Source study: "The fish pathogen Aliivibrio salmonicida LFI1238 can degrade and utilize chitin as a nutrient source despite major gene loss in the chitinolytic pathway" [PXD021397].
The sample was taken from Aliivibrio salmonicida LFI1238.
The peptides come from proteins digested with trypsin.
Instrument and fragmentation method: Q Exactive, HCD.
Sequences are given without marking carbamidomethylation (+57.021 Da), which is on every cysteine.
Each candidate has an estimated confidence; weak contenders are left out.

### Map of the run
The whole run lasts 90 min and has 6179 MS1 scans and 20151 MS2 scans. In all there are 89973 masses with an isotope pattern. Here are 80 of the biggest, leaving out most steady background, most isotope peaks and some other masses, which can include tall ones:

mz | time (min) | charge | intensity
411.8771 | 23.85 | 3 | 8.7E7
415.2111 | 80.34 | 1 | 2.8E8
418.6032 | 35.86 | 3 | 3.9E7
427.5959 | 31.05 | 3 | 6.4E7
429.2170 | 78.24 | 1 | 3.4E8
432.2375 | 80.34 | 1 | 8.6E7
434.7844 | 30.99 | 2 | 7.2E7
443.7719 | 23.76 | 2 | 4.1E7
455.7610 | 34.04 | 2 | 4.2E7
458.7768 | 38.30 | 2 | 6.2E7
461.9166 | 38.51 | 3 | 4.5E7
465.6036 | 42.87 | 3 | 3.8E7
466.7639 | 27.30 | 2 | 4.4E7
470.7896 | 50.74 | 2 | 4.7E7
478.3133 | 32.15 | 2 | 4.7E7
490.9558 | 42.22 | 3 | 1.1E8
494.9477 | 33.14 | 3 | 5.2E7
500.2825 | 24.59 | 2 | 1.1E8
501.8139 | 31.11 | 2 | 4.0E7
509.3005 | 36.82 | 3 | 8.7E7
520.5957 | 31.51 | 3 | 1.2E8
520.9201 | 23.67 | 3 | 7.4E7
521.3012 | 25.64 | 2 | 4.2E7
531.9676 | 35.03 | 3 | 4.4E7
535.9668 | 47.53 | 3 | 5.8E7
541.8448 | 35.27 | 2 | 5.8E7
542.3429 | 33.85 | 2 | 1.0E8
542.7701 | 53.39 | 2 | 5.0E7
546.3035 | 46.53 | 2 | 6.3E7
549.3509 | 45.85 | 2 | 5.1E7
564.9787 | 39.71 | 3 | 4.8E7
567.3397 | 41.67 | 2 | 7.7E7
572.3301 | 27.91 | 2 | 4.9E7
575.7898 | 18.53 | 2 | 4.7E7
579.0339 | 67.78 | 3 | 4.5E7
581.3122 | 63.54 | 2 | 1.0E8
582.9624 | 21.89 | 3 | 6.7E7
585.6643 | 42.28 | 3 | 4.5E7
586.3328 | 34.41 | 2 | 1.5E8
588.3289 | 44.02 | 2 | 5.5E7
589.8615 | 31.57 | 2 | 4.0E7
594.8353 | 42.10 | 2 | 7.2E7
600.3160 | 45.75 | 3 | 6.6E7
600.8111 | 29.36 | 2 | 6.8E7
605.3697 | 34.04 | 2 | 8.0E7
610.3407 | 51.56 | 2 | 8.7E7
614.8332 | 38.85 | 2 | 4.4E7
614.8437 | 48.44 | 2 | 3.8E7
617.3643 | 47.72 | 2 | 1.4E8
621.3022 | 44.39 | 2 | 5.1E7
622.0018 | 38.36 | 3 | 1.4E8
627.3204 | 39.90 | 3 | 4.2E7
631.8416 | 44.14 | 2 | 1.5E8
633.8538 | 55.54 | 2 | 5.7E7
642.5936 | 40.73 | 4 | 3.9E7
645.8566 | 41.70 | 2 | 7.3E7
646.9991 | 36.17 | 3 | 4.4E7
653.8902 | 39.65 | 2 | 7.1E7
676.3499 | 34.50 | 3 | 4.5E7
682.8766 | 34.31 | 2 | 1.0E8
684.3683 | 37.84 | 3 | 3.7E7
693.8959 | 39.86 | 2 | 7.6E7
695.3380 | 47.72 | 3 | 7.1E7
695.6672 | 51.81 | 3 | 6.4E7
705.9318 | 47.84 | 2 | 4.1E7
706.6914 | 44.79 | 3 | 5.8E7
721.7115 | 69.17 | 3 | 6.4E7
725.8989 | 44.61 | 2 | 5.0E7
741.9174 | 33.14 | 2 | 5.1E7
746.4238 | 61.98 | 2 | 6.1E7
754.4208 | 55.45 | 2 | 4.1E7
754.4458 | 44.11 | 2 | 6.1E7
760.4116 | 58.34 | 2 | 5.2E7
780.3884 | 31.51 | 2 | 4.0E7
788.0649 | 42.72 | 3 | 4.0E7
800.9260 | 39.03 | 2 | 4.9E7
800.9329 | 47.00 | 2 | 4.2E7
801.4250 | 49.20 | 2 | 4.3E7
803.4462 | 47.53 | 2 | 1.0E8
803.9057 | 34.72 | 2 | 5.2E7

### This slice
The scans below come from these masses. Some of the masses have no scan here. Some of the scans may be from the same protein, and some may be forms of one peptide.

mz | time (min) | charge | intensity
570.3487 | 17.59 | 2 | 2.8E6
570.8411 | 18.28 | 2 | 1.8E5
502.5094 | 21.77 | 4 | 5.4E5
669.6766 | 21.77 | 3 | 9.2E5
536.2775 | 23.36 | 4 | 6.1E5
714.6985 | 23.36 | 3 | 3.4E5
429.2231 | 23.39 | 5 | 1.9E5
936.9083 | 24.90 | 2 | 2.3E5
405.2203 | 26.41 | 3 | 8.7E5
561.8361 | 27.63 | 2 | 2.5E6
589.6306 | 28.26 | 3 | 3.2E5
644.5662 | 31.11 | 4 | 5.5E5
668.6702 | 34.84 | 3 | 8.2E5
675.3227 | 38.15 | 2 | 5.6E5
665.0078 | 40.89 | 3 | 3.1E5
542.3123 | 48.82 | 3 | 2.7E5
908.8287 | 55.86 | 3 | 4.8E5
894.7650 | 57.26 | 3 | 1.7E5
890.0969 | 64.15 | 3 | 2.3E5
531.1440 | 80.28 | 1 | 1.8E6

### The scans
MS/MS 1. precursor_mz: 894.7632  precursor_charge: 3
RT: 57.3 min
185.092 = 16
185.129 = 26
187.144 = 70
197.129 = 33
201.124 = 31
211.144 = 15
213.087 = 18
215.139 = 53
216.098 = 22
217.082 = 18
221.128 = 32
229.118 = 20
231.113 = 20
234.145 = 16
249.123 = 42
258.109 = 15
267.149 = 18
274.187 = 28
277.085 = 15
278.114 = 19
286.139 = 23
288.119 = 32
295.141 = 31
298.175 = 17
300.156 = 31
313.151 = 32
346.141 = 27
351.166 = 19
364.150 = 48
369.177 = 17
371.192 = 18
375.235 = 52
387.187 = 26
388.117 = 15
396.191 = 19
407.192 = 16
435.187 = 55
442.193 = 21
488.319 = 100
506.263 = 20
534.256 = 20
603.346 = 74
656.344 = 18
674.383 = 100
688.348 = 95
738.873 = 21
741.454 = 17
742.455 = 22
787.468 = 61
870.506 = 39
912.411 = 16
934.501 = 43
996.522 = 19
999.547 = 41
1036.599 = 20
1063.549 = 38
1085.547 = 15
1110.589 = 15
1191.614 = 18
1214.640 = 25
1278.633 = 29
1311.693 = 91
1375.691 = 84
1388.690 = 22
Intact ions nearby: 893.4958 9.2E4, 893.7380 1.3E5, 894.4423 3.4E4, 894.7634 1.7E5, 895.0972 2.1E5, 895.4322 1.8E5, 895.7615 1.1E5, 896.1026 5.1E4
Peaks accounted for: {"185.092": "internal PS", "185.129": "internal LA", "187.144": "internal LT-CO", "197.129": "internal LT-H2O", "201.124": "internal VT", "215.139": "internal LT", "216.098": "internal SQ", "217.082": "internal TD", "221.128": "a2", "229.118": "internal DL", "231.113": "b2-H2O", "249.123": "b2", "258.109": "internal QE", "274.187": "y2", "277.085": "internal EM(ox)", "278.114": "internal GGY", "286.139": "internal DAV", "288.119": "internal TDA", "295.141": "internal PSQ-H2O", "300.156": "internal LAD", "313.151": "internal PSQ", "346.141": "b3-H2O", "364.150": "b3", "375.235": "y3", "387.187": "internal TDAV", "396.191": "internal FFT", "407.192": "a4", "435.187": "b4", "442.193": "internal PSQE", "488.319": "y4", "506.263": "a5", "534.256": "b5", "603.346": "y5", "674.383": "y6", "688.348": "y12^2+", "738.873": "y13^2+", "787.468": "y7", "870.506": "y8-CH4SO", "912.411": "b9", "934.501": "y8", "999.547": "y9-CH4SO", "1063.549": "y9", "1191.614": "y10", "1214.640": "y11-CH4SO", "1278.633": "y11", "1311.693": "y12-CH4SO", "1375.691": "y12"}
Best match: FTDAVTGGYFFTPSQEM(ox)LADLTVR
Certainty: 0.99
Close rivals: none close

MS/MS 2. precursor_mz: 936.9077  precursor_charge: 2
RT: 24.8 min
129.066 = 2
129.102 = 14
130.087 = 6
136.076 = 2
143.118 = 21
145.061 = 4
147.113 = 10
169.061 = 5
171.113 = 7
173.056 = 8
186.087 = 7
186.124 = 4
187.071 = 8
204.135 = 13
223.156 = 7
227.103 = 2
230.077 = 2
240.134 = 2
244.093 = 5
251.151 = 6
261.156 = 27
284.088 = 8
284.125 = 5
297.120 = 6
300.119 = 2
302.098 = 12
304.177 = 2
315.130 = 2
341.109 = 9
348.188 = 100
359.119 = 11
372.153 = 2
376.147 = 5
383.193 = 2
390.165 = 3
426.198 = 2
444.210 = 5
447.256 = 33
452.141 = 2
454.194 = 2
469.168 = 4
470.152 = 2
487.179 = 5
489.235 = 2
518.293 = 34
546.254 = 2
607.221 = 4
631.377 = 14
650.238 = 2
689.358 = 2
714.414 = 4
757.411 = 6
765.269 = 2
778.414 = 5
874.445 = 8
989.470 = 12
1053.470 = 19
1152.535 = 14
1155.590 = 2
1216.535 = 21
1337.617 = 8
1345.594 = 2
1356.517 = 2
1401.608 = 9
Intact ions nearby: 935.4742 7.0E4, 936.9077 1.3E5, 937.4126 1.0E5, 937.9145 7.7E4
Peaks accounted for: {"129.102": "y1-H2O", "130.087": "y1-NH3", "147.113": "y1", "261.156": "y2", "284.125": "b3"}
Best match: GPEADHCEATNITDTNK
Certainty: 0.25
Close rivals: none close

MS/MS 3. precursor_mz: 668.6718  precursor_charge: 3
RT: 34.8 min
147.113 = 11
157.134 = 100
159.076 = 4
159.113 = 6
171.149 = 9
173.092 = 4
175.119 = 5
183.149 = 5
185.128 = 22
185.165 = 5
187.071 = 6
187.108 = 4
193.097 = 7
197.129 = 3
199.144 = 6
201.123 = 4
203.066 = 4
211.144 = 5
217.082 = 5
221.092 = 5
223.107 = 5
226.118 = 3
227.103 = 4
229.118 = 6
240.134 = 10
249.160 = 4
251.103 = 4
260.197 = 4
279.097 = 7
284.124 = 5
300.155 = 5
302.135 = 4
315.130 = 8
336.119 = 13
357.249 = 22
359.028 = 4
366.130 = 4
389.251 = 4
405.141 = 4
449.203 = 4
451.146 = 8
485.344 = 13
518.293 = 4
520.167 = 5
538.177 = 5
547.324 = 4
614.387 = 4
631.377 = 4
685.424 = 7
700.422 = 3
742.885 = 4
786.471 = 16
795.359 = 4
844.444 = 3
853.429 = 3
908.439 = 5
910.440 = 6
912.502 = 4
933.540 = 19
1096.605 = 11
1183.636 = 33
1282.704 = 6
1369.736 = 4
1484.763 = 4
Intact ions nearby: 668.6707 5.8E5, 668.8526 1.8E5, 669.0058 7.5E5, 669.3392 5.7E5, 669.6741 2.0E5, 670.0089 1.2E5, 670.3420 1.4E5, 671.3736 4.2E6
Peaks accounted for: {"147.113": "y1", "157.134": "a2", "159.113": "internal SV-CO", "173.092": "internal TA", "183.149": "internal PL-CO", "185.128": "b2", "187.108": "internal SV", "193.097": "internal GY-CO", "201.123": "internal ID-CO", "203.066": "internal DS", "211.144": "internal PL", "221.092": "internal GY", "223.107": "internal SY-CO", "229.118": "internal ID", "251.103": "internal SY", "260.197": "y2", "279.097": "internal YD", "284.124": "internal DSV-H2O", "300.155": "b3", "302.135": "internal DSV", "336.119": "internal DGY", "357.249": "y3", "366.130": "internal YDS", "449.203": "internal IDGY", "451.146": "internal DGYD", "485.344": "y4", "614.387": "y5", "685.424": "y6", "742.885": "y13^2+", "786.471": "y7", "910.440": "y16^2+", "933.540": "y8", "1096.605": "y9", "1183.636": "y10", "1282.704": "y11", "1369.736": "y12", "1484.763": "y13"}
Best match: AIDGYDSVSYFTAEKPLK
Certainty: 0.99
Close rivals: none close

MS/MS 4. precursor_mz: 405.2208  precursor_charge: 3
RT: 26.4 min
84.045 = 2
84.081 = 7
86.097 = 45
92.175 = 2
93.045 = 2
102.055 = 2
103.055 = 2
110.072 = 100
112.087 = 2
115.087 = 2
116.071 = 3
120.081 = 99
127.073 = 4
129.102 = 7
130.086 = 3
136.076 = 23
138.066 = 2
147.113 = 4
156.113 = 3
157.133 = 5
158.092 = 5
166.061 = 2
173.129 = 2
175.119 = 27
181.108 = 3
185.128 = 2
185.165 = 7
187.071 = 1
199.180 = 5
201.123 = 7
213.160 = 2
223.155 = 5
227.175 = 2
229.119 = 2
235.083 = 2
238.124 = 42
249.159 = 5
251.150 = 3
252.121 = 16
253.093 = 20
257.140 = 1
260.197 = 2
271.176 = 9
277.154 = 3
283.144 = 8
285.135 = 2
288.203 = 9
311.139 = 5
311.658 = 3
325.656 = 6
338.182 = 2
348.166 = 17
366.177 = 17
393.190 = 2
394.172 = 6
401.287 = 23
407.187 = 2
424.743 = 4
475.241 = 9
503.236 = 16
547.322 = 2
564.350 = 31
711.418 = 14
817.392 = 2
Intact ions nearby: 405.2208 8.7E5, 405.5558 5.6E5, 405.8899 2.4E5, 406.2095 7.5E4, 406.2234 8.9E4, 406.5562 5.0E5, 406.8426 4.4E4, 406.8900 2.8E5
Peaks accounted for: {"86.097": "imm L/I", "110.072": "imm H", "112.087": "imm R-NH3", "120.081": "imm F", "136.076": "imm Y", "158.092": "y1-NH3", "175.119": "y1", "199.180": "internal IL-CO", "201.123": "internal DL-CO", "223.155": "internal LH-CO", "227.175": "internal IL", "229.119": "internal DL", "235.083": "b2-H2O", "249.159": "internal YI-CO", "251.150": "internal LH", "252.121": "b4^2+", "253.093": "b2", "257.140": "internal HF-CO", "271.176": "y2-NH3", "277.154": "internal YI", "283.144": "internal FY-CO", "285.135": "internal HF", "288.203": "y2", "311.139": "internal FY", "325.656": "b5^2+", "338.182": "a3", "348.166": "b3-H2O", "366.177": "b3", "401.287": "y3", "407.187": "b6^2+", "424.743": "y6^2+", "475.241": "a4", "503.236": "b4", "547.322": "y4-NH3", "564.350": "y4", "711.418": "y5"}
Best match: HDLHFYILR
Certainty: 0.99
Close rivals: none close

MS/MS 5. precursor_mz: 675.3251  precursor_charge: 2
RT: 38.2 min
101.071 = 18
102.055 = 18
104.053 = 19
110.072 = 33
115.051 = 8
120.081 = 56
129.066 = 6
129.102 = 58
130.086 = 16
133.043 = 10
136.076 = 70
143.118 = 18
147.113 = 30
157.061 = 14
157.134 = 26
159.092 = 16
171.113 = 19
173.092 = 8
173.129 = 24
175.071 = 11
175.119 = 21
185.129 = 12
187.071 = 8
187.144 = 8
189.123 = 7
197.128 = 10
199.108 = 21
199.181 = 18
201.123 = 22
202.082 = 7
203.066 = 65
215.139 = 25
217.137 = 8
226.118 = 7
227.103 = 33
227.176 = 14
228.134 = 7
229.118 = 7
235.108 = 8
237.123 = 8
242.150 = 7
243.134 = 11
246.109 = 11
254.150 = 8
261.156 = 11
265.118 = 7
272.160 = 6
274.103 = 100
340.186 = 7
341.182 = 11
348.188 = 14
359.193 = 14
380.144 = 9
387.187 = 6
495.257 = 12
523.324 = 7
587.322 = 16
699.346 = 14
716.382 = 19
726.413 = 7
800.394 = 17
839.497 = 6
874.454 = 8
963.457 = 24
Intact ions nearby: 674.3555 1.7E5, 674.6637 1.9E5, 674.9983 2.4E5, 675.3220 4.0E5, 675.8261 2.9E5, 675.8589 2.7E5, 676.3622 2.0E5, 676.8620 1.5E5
Peaks accounted for: {"120.081": "imm F", "129.102": "y1-H2O", "130.086": "y1-NH3", "136.076": "imm Y", "147.113": "y1", "175.071": "a2", "203.066": "b2", "246.109": "a3", "261.156": "y2", "274.103": "b3", "348.188": "y3", "359.193": "a4", "387.187": "b4", "495.257": "y4", "699.346": "y6", "800.394": "y7", "963.457": "y8"}
Best match: SDAIYTGFFSNK
Certainty: 0.99
Close rivals: none close

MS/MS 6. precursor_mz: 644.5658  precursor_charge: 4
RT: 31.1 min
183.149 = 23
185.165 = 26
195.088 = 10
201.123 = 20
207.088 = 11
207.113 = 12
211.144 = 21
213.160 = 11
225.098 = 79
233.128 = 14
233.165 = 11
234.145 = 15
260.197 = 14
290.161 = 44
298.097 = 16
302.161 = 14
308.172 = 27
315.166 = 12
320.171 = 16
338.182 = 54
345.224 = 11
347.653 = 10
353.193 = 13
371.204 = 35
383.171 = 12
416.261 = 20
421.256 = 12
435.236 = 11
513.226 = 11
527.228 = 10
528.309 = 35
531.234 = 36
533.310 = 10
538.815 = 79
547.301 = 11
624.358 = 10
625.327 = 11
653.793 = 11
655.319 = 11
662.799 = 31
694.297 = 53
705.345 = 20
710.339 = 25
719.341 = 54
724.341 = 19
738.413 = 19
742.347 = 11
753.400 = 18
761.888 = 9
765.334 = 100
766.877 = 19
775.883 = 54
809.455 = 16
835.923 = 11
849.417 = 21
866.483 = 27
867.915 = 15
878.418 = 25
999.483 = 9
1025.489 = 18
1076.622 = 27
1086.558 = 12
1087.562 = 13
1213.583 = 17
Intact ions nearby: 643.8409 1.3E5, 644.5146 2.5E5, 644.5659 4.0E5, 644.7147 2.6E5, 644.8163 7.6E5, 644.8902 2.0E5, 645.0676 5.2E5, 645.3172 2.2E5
Peaks accounted for: {"183.149": "internal LP-CO", "195.088": "internal HG", "207.088": "b2-H2O", "211.144": "internal LP", "225.098": "b2", "234.145": "y2", "298.097": "internal CH", "308.172": "internal HGL", "320.171": "b3-H2O", "338.182": "b3", "347.653": "y5^2+", "353.193": "y3-H2O", "371.204": "y3", "383.171": "y6^2+", "421.256": "internal HGLL", "435.236": "b4", "513.226": "y4-H2O", "531.234": "y4", "653.793": "b13-H2O^2+", "655.319": "b6", "662.799": "b13^2+", "694.297": "y5", "710.339": "b14-H2O^2+", "719.341": "b14^2+", "724.341": "b7-H2O", "742.347": "b7", "765.334": "y6", "766.877": "b15-H2O^2+", "775.883": "b15^2+", "849.417": "b16^2+", "867.915": "y15^2+", "878.418": "y7", "1025.489": "y8"}
Best match: HSLPYGSVSSDHGLLFIAYCHSK
Certainty: 0.99
Close rivals: none close
Likely interfering peptide: SINYALTVSYR, charge 2, m/z 643.84; its peaks: b2 201.123, b3 315.166, y5 625.327, y6 738.413, y7 809.455, y9 1086.558

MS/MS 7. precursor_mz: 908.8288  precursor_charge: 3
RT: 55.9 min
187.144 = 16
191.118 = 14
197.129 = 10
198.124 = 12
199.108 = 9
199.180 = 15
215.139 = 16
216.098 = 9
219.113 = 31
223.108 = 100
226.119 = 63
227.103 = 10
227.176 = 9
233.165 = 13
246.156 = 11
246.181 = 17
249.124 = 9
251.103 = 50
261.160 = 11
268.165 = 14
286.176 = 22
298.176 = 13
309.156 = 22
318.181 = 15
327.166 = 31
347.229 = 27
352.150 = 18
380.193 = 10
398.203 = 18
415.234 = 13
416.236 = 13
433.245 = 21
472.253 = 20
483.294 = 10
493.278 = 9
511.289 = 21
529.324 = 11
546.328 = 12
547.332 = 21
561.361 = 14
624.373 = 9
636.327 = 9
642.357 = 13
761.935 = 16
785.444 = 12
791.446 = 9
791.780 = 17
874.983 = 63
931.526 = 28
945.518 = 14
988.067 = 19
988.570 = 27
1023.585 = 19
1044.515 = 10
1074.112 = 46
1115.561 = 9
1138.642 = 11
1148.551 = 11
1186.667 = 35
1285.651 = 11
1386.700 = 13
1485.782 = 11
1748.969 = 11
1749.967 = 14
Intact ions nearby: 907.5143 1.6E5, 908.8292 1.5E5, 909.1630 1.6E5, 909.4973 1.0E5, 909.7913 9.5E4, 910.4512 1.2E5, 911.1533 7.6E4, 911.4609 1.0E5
Peaks accounted for: {"223.108": "a2", "246.181": "y2", "251.103": "b2", "268.165": "internal TAL-H2O", "286.176": "internal TAL", "309.156": "internal TPQ-H2O", "327.166": "internal TPQ", "347.229": "y3", "352.150": "b3", "398.203": "internal PQTA", "511.289": "internal PQTAL", "561.361": "y5", "624.373": "internal PQTALL", "761.935": "y13^2+", "791.446": "y21^3+", "791.780": "y21^3+ iso1", "874.983": "y15^2+", "931.526": "y16^2+", "988.067": "y17^2+", "988.570": "y17^2+ iso1", "1023.585": "y18^2+", "1074.112": "y19^2+", "1186.667": "y21^2+", "1748.969": "y15", "1749.967": "y15 iso1"}
Best match: SYTPQTALLPEPDRFALYVTLTVK isolated at M+1
Certainty: 0.90
Close rivals: none close

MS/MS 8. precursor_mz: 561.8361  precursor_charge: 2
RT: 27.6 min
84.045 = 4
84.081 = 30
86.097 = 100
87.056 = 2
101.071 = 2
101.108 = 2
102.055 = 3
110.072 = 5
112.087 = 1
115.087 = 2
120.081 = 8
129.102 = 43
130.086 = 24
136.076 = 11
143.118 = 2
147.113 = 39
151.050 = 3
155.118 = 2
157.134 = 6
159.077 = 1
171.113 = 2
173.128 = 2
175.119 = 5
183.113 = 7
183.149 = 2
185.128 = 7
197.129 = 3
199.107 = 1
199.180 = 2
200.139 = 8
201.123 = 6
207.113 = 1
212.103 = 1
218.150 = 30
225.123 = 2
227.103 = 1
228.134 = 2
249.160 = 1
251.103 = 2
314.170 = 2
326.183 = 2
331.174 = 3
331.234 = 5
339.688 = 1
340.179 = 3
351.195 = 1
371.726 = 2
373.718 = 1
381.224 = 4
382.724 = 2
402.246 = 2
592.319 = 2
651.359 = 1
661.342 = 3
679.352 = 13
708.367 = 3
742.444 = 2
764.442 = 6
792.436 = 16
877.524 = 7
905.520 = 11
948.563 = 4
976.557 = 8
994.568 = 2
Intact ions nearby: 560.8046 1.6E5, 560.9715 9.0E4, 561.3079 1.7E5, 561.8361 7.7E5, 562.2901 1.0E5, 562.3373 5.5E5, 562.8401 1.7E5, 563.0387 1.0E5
Peaks accounted for: {"84.045": "a1", "84.081": "imm K-NH3", "86.097": "imm L/I", "87.056": "imm N", "101.071": "imm Q", "101.108": "imm K", "112.087": "imm R-NH3", "129.102": "y1-H2O", "130.086": "y1-NH3", "147.113": "y1", "157.134": "internal LA-CO", "185.128": "internal LA", "197.129": "a2", "200.139": "y2-H2O", "201.123": "y2-NH3", "207.113": "b2-H2O", "212.103": "internal PN", "218.150": "y2", "225.123": "b2", "331.174": "b6-H2O^2+", "331.234": "y3", "340.179": "b6^2+", "371.726": "y7^2+", "381.224": "b3", "592.319": "b5", "651.359": "a6", "661.342": "b6-H2O", "679.352": "b6", "742.444": "y7", "764.442": "a7", "792.436": "b7", "877.524": "a8", "905.520": "b8", "948.563": "a9", "976.557": "b9"}
Best match: (pyro)-QLRPNSLLAK
Certainty: 0.99
Close rivals: none close

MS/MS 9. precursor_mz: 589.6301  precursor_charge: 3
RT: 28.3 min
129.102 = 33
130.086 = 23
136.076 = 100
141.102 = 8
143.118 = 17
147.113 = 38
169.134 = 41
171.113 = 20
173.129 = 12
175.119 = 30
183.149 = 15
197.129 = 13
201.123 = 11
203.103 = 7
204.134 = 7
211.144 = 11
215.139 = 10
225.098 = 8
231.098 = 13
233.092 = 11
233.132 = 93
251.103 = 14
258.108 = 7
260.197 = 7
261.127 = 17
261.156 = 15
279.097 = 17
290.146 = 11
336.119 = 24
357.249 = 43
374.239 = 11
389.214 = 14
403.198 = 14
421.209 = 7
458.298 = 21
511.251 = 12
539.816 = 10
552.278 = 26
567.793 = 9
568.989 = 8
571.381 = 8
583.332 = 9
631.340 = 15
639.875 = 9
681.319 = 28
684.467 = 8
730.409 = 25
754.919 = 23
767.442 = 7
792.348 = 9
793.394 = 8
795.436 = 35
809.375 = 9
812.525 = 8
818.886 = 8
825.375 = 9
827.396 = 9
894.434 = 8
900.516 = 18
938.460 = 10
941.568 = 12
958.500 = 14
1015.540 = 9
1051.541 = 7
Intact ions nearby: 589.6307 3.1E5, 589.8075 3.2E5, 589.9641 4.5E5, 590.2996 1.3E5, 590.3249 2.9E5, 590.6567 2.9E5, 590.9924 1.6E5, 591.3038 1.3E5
Peaks accounted for: {"136.076": "imm Y", "143.118": "a2", "171.113": "b2", "175.119": "y1", "290.146": "y2", "389.214": "y3", "552.278": "y4", "681.319": "y5", "767.442": "a7", "792.348": "y6-NH3", "795.436": "b7", "809.375": "y6", "818.886": "y13-NH3^2+", "827.396": "y13^2+", "958.500": "b8"}
Best match: LGIRPEEYQEYVDR
Certainty: 0.99
Close rivals: none close
Likely interfering peptide: M(ox)ITELSHEQIITPIK, charge 3, m/z 590.32; its peaks: y1 147.113, y2 260.197, b2 261.127, y3 357.249, y4 458.298, y5 571.381, y6 684.467, y7 812.525, y8 941.568

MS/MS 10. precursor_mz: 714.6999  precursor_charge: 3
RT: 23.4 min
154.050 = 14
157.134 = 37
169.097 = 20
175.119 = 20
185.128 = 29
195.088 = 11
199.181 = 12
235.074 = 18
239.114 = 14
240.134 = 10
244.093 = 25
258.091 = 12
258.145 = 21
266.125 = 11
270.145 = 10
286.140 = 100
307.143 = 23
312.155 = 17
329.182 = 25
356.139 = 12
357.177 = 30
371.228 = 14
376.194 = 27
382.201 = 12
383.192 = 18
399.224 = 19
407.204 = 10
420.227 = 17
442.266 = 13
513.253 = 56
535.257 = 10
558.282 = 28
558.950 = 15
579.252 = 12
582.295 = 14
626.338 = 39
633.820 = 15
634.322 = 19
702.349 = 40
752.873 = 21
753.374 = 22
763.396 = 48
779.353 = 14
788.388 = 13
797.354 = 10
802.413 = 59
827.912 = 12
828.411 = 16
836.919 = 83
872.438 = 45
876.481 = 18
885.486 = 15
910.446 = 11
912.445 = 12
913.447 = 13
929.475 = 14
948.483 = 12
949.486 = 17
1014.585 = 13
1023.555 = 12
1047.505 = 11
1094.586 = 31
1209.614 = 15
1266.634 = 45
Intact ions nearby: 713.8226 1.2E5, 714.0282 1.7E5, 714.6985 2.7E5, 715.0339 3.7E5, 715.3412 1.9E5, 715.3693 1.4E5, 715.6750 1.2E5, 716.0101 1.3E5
Peaks accounted for: {"157.134": "internal IA-CO", "169.097": "internal AP", "175.119": "y1", "185.128": "internal IA", "195.088": "internal HG", "239.114": "internal TH", "240.134": "internal APA", "244.093": "internal GDA", "258.145": "a3", "270.145": "internal PAT", "286.140": "b3", "371.228": "a4", "376.194": "y3", "382.201": "y6^2+", "399.224": "b4", "407.204": "internal PATH", "513.253": "y4", "579.252": "internal PATHGD", "626.338": "y5", "702.349": "y12^2+", "752.873": "y13^2+", "753.374": "y13^2+ iso1", "763.396": "y6", "788.388": "y14^2+", "827.912": "y15-H2O^2+", "828.411": "y15-NH3^2+", "836.919": "y15^2+", "872.438": "y16^2+", "876.481": "y7", "1023.555": "y8", "1094.586": "y9", "1209.614": "y10"}
Best match: GDIIAPATHGDAFIHLHSNR
Certainty: 0.99
Close rivals: none close

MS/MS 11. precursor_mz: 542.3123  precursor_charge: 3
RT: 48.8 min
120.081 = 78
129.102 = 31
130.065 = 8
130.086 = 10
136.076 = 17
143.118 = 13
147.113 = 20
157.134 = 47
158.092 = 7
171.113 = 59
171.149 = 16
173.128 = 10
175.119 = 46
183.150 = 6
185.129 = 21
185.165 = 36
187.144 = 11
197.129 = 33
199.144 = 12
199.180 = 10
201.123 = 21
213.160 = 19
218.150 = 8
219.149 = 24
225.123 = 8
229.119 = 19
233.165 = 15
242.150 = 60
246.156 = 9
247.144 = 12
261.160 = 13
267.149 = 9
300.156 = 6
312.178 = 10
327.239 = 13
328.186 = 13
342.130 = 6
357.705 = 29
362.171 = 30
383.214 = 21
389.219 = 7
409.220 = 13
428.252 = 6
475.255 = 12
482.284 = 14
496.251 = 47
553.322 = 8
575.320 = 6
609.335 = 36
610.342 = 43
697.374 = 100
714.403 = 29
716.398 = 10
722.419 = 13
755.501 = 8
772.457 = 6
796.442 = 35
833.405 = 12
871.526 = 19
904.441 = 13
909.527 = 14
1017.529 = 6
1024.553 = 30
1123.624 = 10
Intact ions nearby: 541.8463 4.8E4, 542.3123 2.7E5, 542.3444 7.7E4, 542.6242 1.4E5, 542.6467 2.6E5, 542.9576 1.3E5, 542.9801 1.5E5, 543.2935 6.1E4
Peaks accounted for: {"120.081": "imm F", "143.118": "a2", "157.134": "internal AI-CO", "158.092": "y1-NH3", "171.113": "b2", "175.119": "y1", "185.129": "internal AI", "185.165": "internal LV-CO", "201.123": "internal DL-CO", "213.160": "internal LV", "219.149": "internal FV-CO", "229.119": "internal DL", "233.165": "internal IF-CO", "242.150": "b3", "247.144": "internal FV", "261.160": "internal IF", "312.178": "y2", "328.186": "internal VDL", "362.171": "internal FVD", "383.214": "y3", "389.219": "internal GAIF", "475.255": "internal IFVD", "482.284": "y4", "553.322": "y5", "610.342": "y6", "697.374": "y7", "716.398": "b7", "796.442": "y8", "909.527": "y9", "1024.553": "y10", "1123.624": "y11"}
Best match: LGAIFVDLVSGAVAHR
Certainty: 0.99
Close rivals: none close
Likely interfering peptide: KLADFEEALLSYAR, charge 3, m/z 542.62; its peaks: y2 246.156, y3 409.220, b4 428.252, y4 496.251, b5 575.320, y5 609.335, y6 722.419, b7 833.405, b8 904.441, b9 1017.529

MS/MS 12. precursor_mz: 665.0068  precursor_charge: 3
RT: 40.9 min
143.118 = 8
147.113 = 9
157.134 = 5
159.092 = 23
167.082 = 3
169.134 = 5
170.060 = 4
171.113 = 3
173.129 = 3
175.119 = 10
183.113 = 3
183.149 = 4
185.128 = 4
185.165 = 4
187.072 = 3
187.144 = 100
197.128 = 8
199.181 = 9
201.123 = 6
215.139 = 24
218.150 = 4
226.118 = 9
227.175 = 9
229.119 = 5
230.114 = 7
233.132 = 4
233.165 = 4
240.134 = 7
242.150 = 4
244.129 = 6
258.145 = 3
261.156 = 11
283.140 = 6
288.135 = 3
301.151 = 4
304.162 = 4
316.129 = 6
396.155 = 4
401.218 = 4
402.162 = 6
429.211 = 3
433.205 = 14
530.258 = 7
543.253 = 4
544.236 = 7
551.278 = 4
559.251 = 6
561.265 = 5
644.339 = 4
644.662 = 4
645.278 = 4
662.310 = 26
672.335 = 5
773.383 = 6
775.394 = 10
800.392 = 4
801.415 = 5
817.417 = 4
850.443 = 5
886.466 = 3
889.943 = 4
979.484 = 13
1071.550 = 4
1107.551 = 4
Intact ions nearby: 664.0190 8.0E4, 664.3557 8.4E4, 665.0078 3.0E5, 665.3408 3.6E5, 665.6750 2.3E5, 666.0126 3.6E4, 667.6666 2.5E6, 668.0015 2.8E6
Peaks accounted for: {"159.092": "imm W", "187.144": "a2", "197.128": "b2-H2O", "201.123": "internal DI-CO", "215.139": "b2", "229.119": "internal DI", "230.114": "internal TQ", "240.134": "internal EK-H2O", "242.150": "internal IQ", "244.129": "y2-NH3", "258.145": "internal EK", "261.156": "y2", "288.135": "internal WE-CO", "301.151": "internal GDK", "316.129": "internal WE", "401.218": "b3", "402.162": "internal TQGD", "429.211": "internal LWE", "433.205": "y4", "530.258": "b4", "543.253": "y5-H2O", "544.236": "y5-NH3", "559.251": "internal WEKD", "561.265": "y5", "645.278": "y6-NH3", "662.310": "y6", "773.383": "b6", "775.394": "y7", "886.466": "b7", "889.943": "y15^2+", "979.484": "y9", "1071.550": "b9", "1107.551": "y10"}
Best match: TLWEKDIQGFITQGDKN
Certainty: 0.99
Close rivals: none close

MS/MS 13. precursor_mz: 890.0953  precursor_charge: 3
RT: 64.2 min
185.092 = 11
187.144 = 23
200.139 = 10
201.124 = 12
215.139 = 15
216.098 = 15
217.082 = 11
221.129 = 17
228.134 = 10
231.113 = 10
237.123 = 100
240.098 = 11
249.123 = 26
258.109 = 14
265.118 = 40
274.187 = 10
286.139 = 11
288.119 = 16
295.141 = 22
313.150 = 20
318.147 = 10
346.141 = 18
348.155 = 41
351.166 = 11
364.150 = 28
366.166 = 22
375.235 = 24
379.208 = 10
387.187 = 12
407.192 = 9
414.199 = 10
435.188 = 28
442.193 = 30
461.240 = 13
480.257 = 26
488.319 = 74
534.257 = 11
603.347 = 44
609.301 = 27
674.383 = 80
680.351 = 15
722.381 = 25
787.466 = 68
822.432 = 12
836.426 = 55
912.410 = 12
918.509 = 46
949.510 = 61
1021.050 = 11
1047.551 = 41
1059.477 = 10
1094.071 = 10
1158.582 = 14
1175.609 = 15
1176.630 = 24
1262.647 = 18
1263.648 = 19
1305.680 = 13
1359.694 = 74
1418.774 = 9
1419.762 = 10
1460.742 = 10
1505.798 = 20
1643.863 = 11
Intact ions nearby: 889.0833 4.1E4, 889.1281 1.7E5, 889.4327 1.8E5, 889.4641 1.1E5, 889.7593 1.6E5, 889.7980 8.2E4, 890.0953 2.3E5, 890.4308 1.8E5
Peaks accounted for: {"185.092": "internal PS", "187.144": "internal LT-CO", "201.124": "internal VT", "215.139": "internal LT", "216.098": "internal SQ", "217.082": "internal TD", "221.129": "a2", "231.113": "b2-H2O", "240.098": "internal QE-H2O", "249.123": "b2", "258.109": "internal QE", "274.187": "y2", "286.139": "internal DAV", "288.119": "internal TDA", "295.141": "internal PSQ-H2O", "313.150": "internal PSQ", "346.141": "b3-H2O", "364.150": "b3", "375.235": "y3", "387.187": "internal TDAV", "407.192": "a4", "414.199": "internal TPSQ", "435.188": "b4", "442.193": "internal PSQE", "488.319": "y4", "534.257": "b5", "603.347": "y5", "674.383": "y6", "680.351": "y12^2+", "787.466": "y7", "912.410": "b9", "918.509": "y8", "1047.551": "y9", "1059.477": "b10", "1158.582": "y10-NH3", "1175.609": "y10", "1262.647": "y11", "1263.648": "y11 iso1", "1359.694": "y12", "1460.742": "y13"}
Best match: FTDAVTGGYFFTPSQEMLADLTVR isolated at M+2
Certainty: 0.90
Close rivals: none close

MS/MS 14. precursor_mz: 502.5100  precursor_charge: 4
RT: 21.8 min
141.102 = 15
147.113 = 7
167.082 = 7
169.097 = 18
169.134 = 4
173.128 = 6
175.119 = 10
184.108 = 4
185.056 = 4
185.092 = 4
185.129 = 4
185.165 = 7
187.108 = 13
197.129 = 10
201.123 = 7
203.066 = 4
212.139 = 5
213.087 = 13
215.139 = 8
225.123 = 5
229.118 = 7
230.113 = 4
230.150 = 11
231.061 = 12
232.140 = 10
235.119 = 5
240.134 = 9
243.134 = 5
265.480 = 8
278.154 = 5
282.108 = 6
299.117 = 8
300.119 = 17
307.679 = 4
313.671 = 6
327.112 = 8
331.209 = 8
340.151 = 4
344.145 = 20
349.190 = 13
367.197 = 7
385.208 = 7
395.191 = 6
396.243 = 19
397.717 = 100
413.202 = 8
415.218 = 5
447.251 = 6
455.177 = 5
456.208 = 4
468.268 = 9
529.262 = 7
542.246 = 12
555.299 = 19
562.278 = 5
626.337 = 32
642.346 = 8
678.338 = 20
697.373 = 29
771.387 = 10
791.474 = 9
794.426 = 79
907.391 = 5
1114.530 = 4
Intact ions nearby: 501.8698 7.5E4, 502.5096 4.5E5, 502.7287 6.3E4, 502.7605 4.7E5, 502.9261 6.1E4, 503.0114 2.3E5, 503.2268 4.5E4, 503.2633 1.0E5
Peaks accounted for: {"141.102": "internal PA-CO", "169.097": "internal PA", "169.134": "internal VP-CO", "173.128": "internal SI-CO", "175.119": "y1", "185.056": "internal DS-H2O", "185.092": "internal PD-CO", "197.129": "internal VP", "201.123": "internal SI", "203.066": "internal DS", "212.139": "b2-H2O", "213.087": "internal PD", "215.139": "internal IE-CO", "225.123": "internal IE-H2O", "229.118": "internal LD", "230.113": "internal AAS", "230.150": "b2", "231.061": "internal DD", "232.140": "y2", "240.134": "internal PAA", "243.134": "internal IE", "265.480": "y8^3+", "278.154": "y5^2+", "282.108": "internal PDS-H2O", "300.119": "internal PDS", "313.671": "y6^2+", "331.209": "y3", "344.145": "internal LDD", "349.190": "y7^2+", "397.717": "y8^2+", "413.202": "internal PDSI", "447.251": "y9^2+", "468.268": "y4", "529.262": "b5", "542.246": "internal PDSIE", "555.299": "y5", "562.278": "y11^2+", "626.337": "y6", "642.346": "b6", "697.373": "y7", "771.387": "b7", "794.426": "y8", "1114.530": "b10"}
Best match: TKPDSIELDDVPAASHVGR
Certainty: 0.99
Close rivals: none close

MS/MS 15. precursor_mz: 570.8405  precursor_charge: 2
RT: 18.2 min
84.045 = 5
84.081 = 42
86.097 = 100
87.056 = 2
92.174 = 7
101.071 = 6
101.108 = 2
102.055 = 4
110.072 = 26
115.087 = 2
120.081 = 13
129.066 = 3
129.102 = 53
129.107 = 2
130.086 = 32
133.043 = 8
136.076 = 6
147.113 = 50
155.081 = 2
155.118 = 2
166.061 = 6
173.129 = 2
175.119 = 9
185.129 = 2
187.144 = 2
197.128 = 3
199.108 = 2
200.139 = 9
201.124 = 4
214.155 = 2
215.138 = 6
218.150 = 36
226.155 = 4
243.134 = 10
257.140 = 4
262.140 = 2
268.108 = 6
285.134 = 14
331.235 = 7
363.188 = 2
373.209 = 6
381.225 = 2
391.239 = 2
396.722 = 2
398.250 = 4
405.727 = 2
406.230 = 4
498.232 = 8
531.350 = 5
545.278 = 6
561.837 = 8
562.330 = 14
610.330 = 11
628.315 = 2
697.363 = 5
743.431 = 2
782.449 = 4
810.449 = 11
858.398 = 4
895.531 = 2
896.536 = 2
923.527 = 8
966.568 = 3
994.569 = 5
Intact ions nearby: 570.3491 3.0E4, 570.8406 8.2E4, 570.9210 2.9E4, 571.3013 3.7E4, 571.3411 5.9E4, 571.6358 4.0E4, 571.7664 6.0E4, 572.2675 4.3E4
Against scan 8, this peptide measures about 18.01 Da heavier. The peaks in common include that scan's y1, y2 and y3. Moved by the same mass: scan 8's b5 to 610.330, b6 to 697.363, b7 to 810.449, b8 to 923.527, b9 to 994.569.
Peaks accounted for: {"84.045": "imm Q-NH3", "84.081": "imm K-NH3", "86.097": "imm L/I", "101.071": "a1", "101.108": "imm K", "129.102": "y1-H2O", "130.086": "y1-NH3", "147.113": "y1", "185.129": "internal LA", "200.139": "y2-H2O", "201.124": "y2-NH3", "214.155": "a2", "218.150": "y2", "331.235": "y3", "381.225": "b3-NH3", "396.722": "b7-H2O^2+", "398.250": "b3", "405.727": "b7^2+", "531.350": "y5", "561.837": "parent-H2O^2+", "562.330": "parent-NH3^2+", "610.330": "b5", "697.363": "b6", "743.431": "y7", "782.449": "a7", "810.449": "b7", "895.531": "a8", "923.527": "b8", "966.568": "a9", "994.569": "b9"}
Best match: QLRPN(deam)SLLAK
Certainty: 0.95
Close rivals: none close

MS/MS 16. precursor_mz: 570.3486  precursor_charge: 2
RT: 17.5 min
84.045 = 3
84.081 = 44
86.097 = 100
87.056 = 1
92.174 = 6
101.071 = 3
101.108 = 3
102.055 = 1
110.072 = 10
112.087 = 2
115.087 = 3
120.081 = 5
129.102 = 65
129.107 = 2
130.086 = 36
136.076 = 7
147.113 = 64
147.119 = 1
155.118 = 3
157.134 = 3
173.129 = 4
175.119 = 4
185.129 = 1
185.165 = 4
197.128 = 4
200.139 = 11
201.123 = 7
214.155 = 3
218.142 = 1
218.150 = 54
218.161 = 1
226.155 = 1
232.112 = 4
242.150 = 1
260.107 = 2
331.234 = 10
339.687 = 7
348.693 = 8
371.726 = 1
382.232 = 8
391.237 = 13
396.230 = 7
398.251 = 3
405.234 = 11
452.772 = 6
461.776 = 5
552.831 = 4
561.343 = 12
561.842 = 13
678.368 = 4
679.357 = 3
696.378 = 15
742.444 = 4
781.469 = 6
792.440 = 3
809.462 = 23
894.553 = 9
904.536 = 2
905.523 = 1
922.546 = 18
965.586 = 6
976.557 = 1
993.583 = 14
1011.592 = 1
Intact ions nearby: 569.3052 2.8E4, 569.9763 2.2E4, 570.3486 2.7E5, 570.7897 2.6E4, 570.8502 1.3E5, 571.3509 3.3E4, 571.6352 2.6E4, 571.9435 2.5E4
Compared with scan 15, this peptide measures about 0.98 Da lighter. Recurring here: that scan's b3, y1, y2 and y3. Shifted by that mass, divided by the ion's charge: scan 15's b6 to 696.378, b7 to 809.462, b7^2+ to 405.234, b8 to 922.546, b9 to 993.583.
Peaks accounted for: {"84.045": "imm Q-NH3", "84.081": "imm K-NH3", "86.097": "imm L/I", "87.056": "imm N", "101.071": "a1", "101.108": "imm K", "112.087": "imm R-NH3", "129.102": "y1-H2O", "130.086": "y1-NH3", "147.113": "y1", "157.134": "internal LA-CO", "185.129": "internal LA", "200.139": "y2-H2O", "201.123": "y2-NH3", "214.155": "a2", "218.150": "y2", "242.150": "b2", "331.234": "y3", "339.687": "b6-H2O^2+", "348.693": "b6^2+", "371.726": "y7^2+", "396.230": "b7-H2O^2+", "398.251": "b3", "405.234": "b7^2+", "452.772": "b8-H2O^2+", "461.776": "b8^2+", "561.343": "parent-H2O^2+", "561.842": "parent-H2O^2+ iso1", "678.368": "b6-H2O", "679.357": "b6-NH3", "696.378": "b6", "742.444": "y7", "781.469": "a7", "792.440": "b7-NH3", "809.462": "b7", "894.553": "a8", "904.536": "b8-H2O", "905.523": "b8-NH3", "922.546": "b8", "965.586": "a9", "976.557": "b9-NH3", "993.583": "b9"}
Best match: QLRPNSLLAK
Certainty: 0.99
Close rivals: none close

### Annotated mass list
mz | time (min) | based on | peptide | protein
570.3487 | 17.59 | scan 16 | QLRPNSLLAK | rpmI
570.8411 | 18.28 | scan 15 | QLRPN(deam)SLLAK | rpmI
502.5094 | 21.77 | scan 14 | TKPDSIELDDVPAASHVGR | Dyp-type peroxidase (B6EJR3)
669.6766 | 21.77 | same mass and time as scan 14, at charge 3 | TKPDSIELDDVPAASHVGR | Dyp-type peroxidase (B6EJR3)
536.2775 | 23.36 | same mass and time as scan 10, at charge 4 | GDIIAPATHGDAFIHLHSNR | Dyp-type peroxidase (B6EJR3)
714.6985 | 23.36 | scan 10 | GDIIAPATHGDAFIHLHSNR | Dyp-type peroxidase (B6EJR3)
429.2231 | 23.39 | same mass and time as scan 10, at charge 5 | GDIIAPATHGDAFIHLHSNR | Dyp-type peroxidase (B6EJR3)
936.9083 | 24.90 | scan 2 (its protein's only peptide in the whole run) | GPEADHCEATNITDTNK (only a guess) | cyaB, if the peptide is right (rests on one peptide)
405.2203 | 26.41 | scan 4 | HDLHFYILR | Dyp-type peroxidase (B6EJR3)
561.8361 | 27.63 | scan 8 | (pyro)-QLRPNSLLAK | rpmI
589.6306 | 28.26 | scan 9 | LGIRPEEYQEYVDR | alr
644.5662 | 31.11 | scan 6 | HSLPYGSVSSDHGLLFIAYCHSK | Dyp-type peroxidase (B6EJR3)
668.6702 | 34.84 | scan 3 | AIDGYDSVSYFTAEKPLK | YHS domain-containing protein (B6ELN5)
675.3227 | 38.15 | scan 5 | SDAIYTGFFSNK | YHS domain-containing protein (B6ELN5)
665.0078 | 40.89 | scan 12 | TLWEKDIQGFITQGDKN | YHS domain-containing protein (B6ELN5)
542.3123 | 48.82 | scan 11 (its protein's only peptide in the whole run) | LGAIFVDLVSGAVAHR | rsmJ (rests on one peptide)
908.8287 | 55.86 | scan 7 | SYTPQTALLPEPDRFALYVTLTVK isolated at M+1 | Dyp-type peroxidase (B6EJR3)
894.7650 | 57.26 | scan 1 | FTDAVTGGYFFTPSQEM(ox)LADLTVR | Dyp-type peroxidase (B6EJR3)
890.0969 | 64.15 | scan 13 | FTDAVTGGYFFTPSQEMLADLTVR isolated at M+2 | Dyp-type peroxidase (B6EJR3)
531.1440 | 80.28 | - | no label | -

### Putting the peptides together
- Scans 1, 4, 6, 7, 10, 13 and 14: 6 peptides of Dyp-type peroxidase (VSAL_I2360, B6EJR3). These scans cover residues 2-25, 85-113, 199-217, 232-254 and 278-301 of its 301 residues.
- Scans 3, 5 and 12: 3 peptides of YHS domain-containing protein (VSAL_I0413, B6ELN5). These scans cover residues 21-50 and 125-141 of its 141 residues.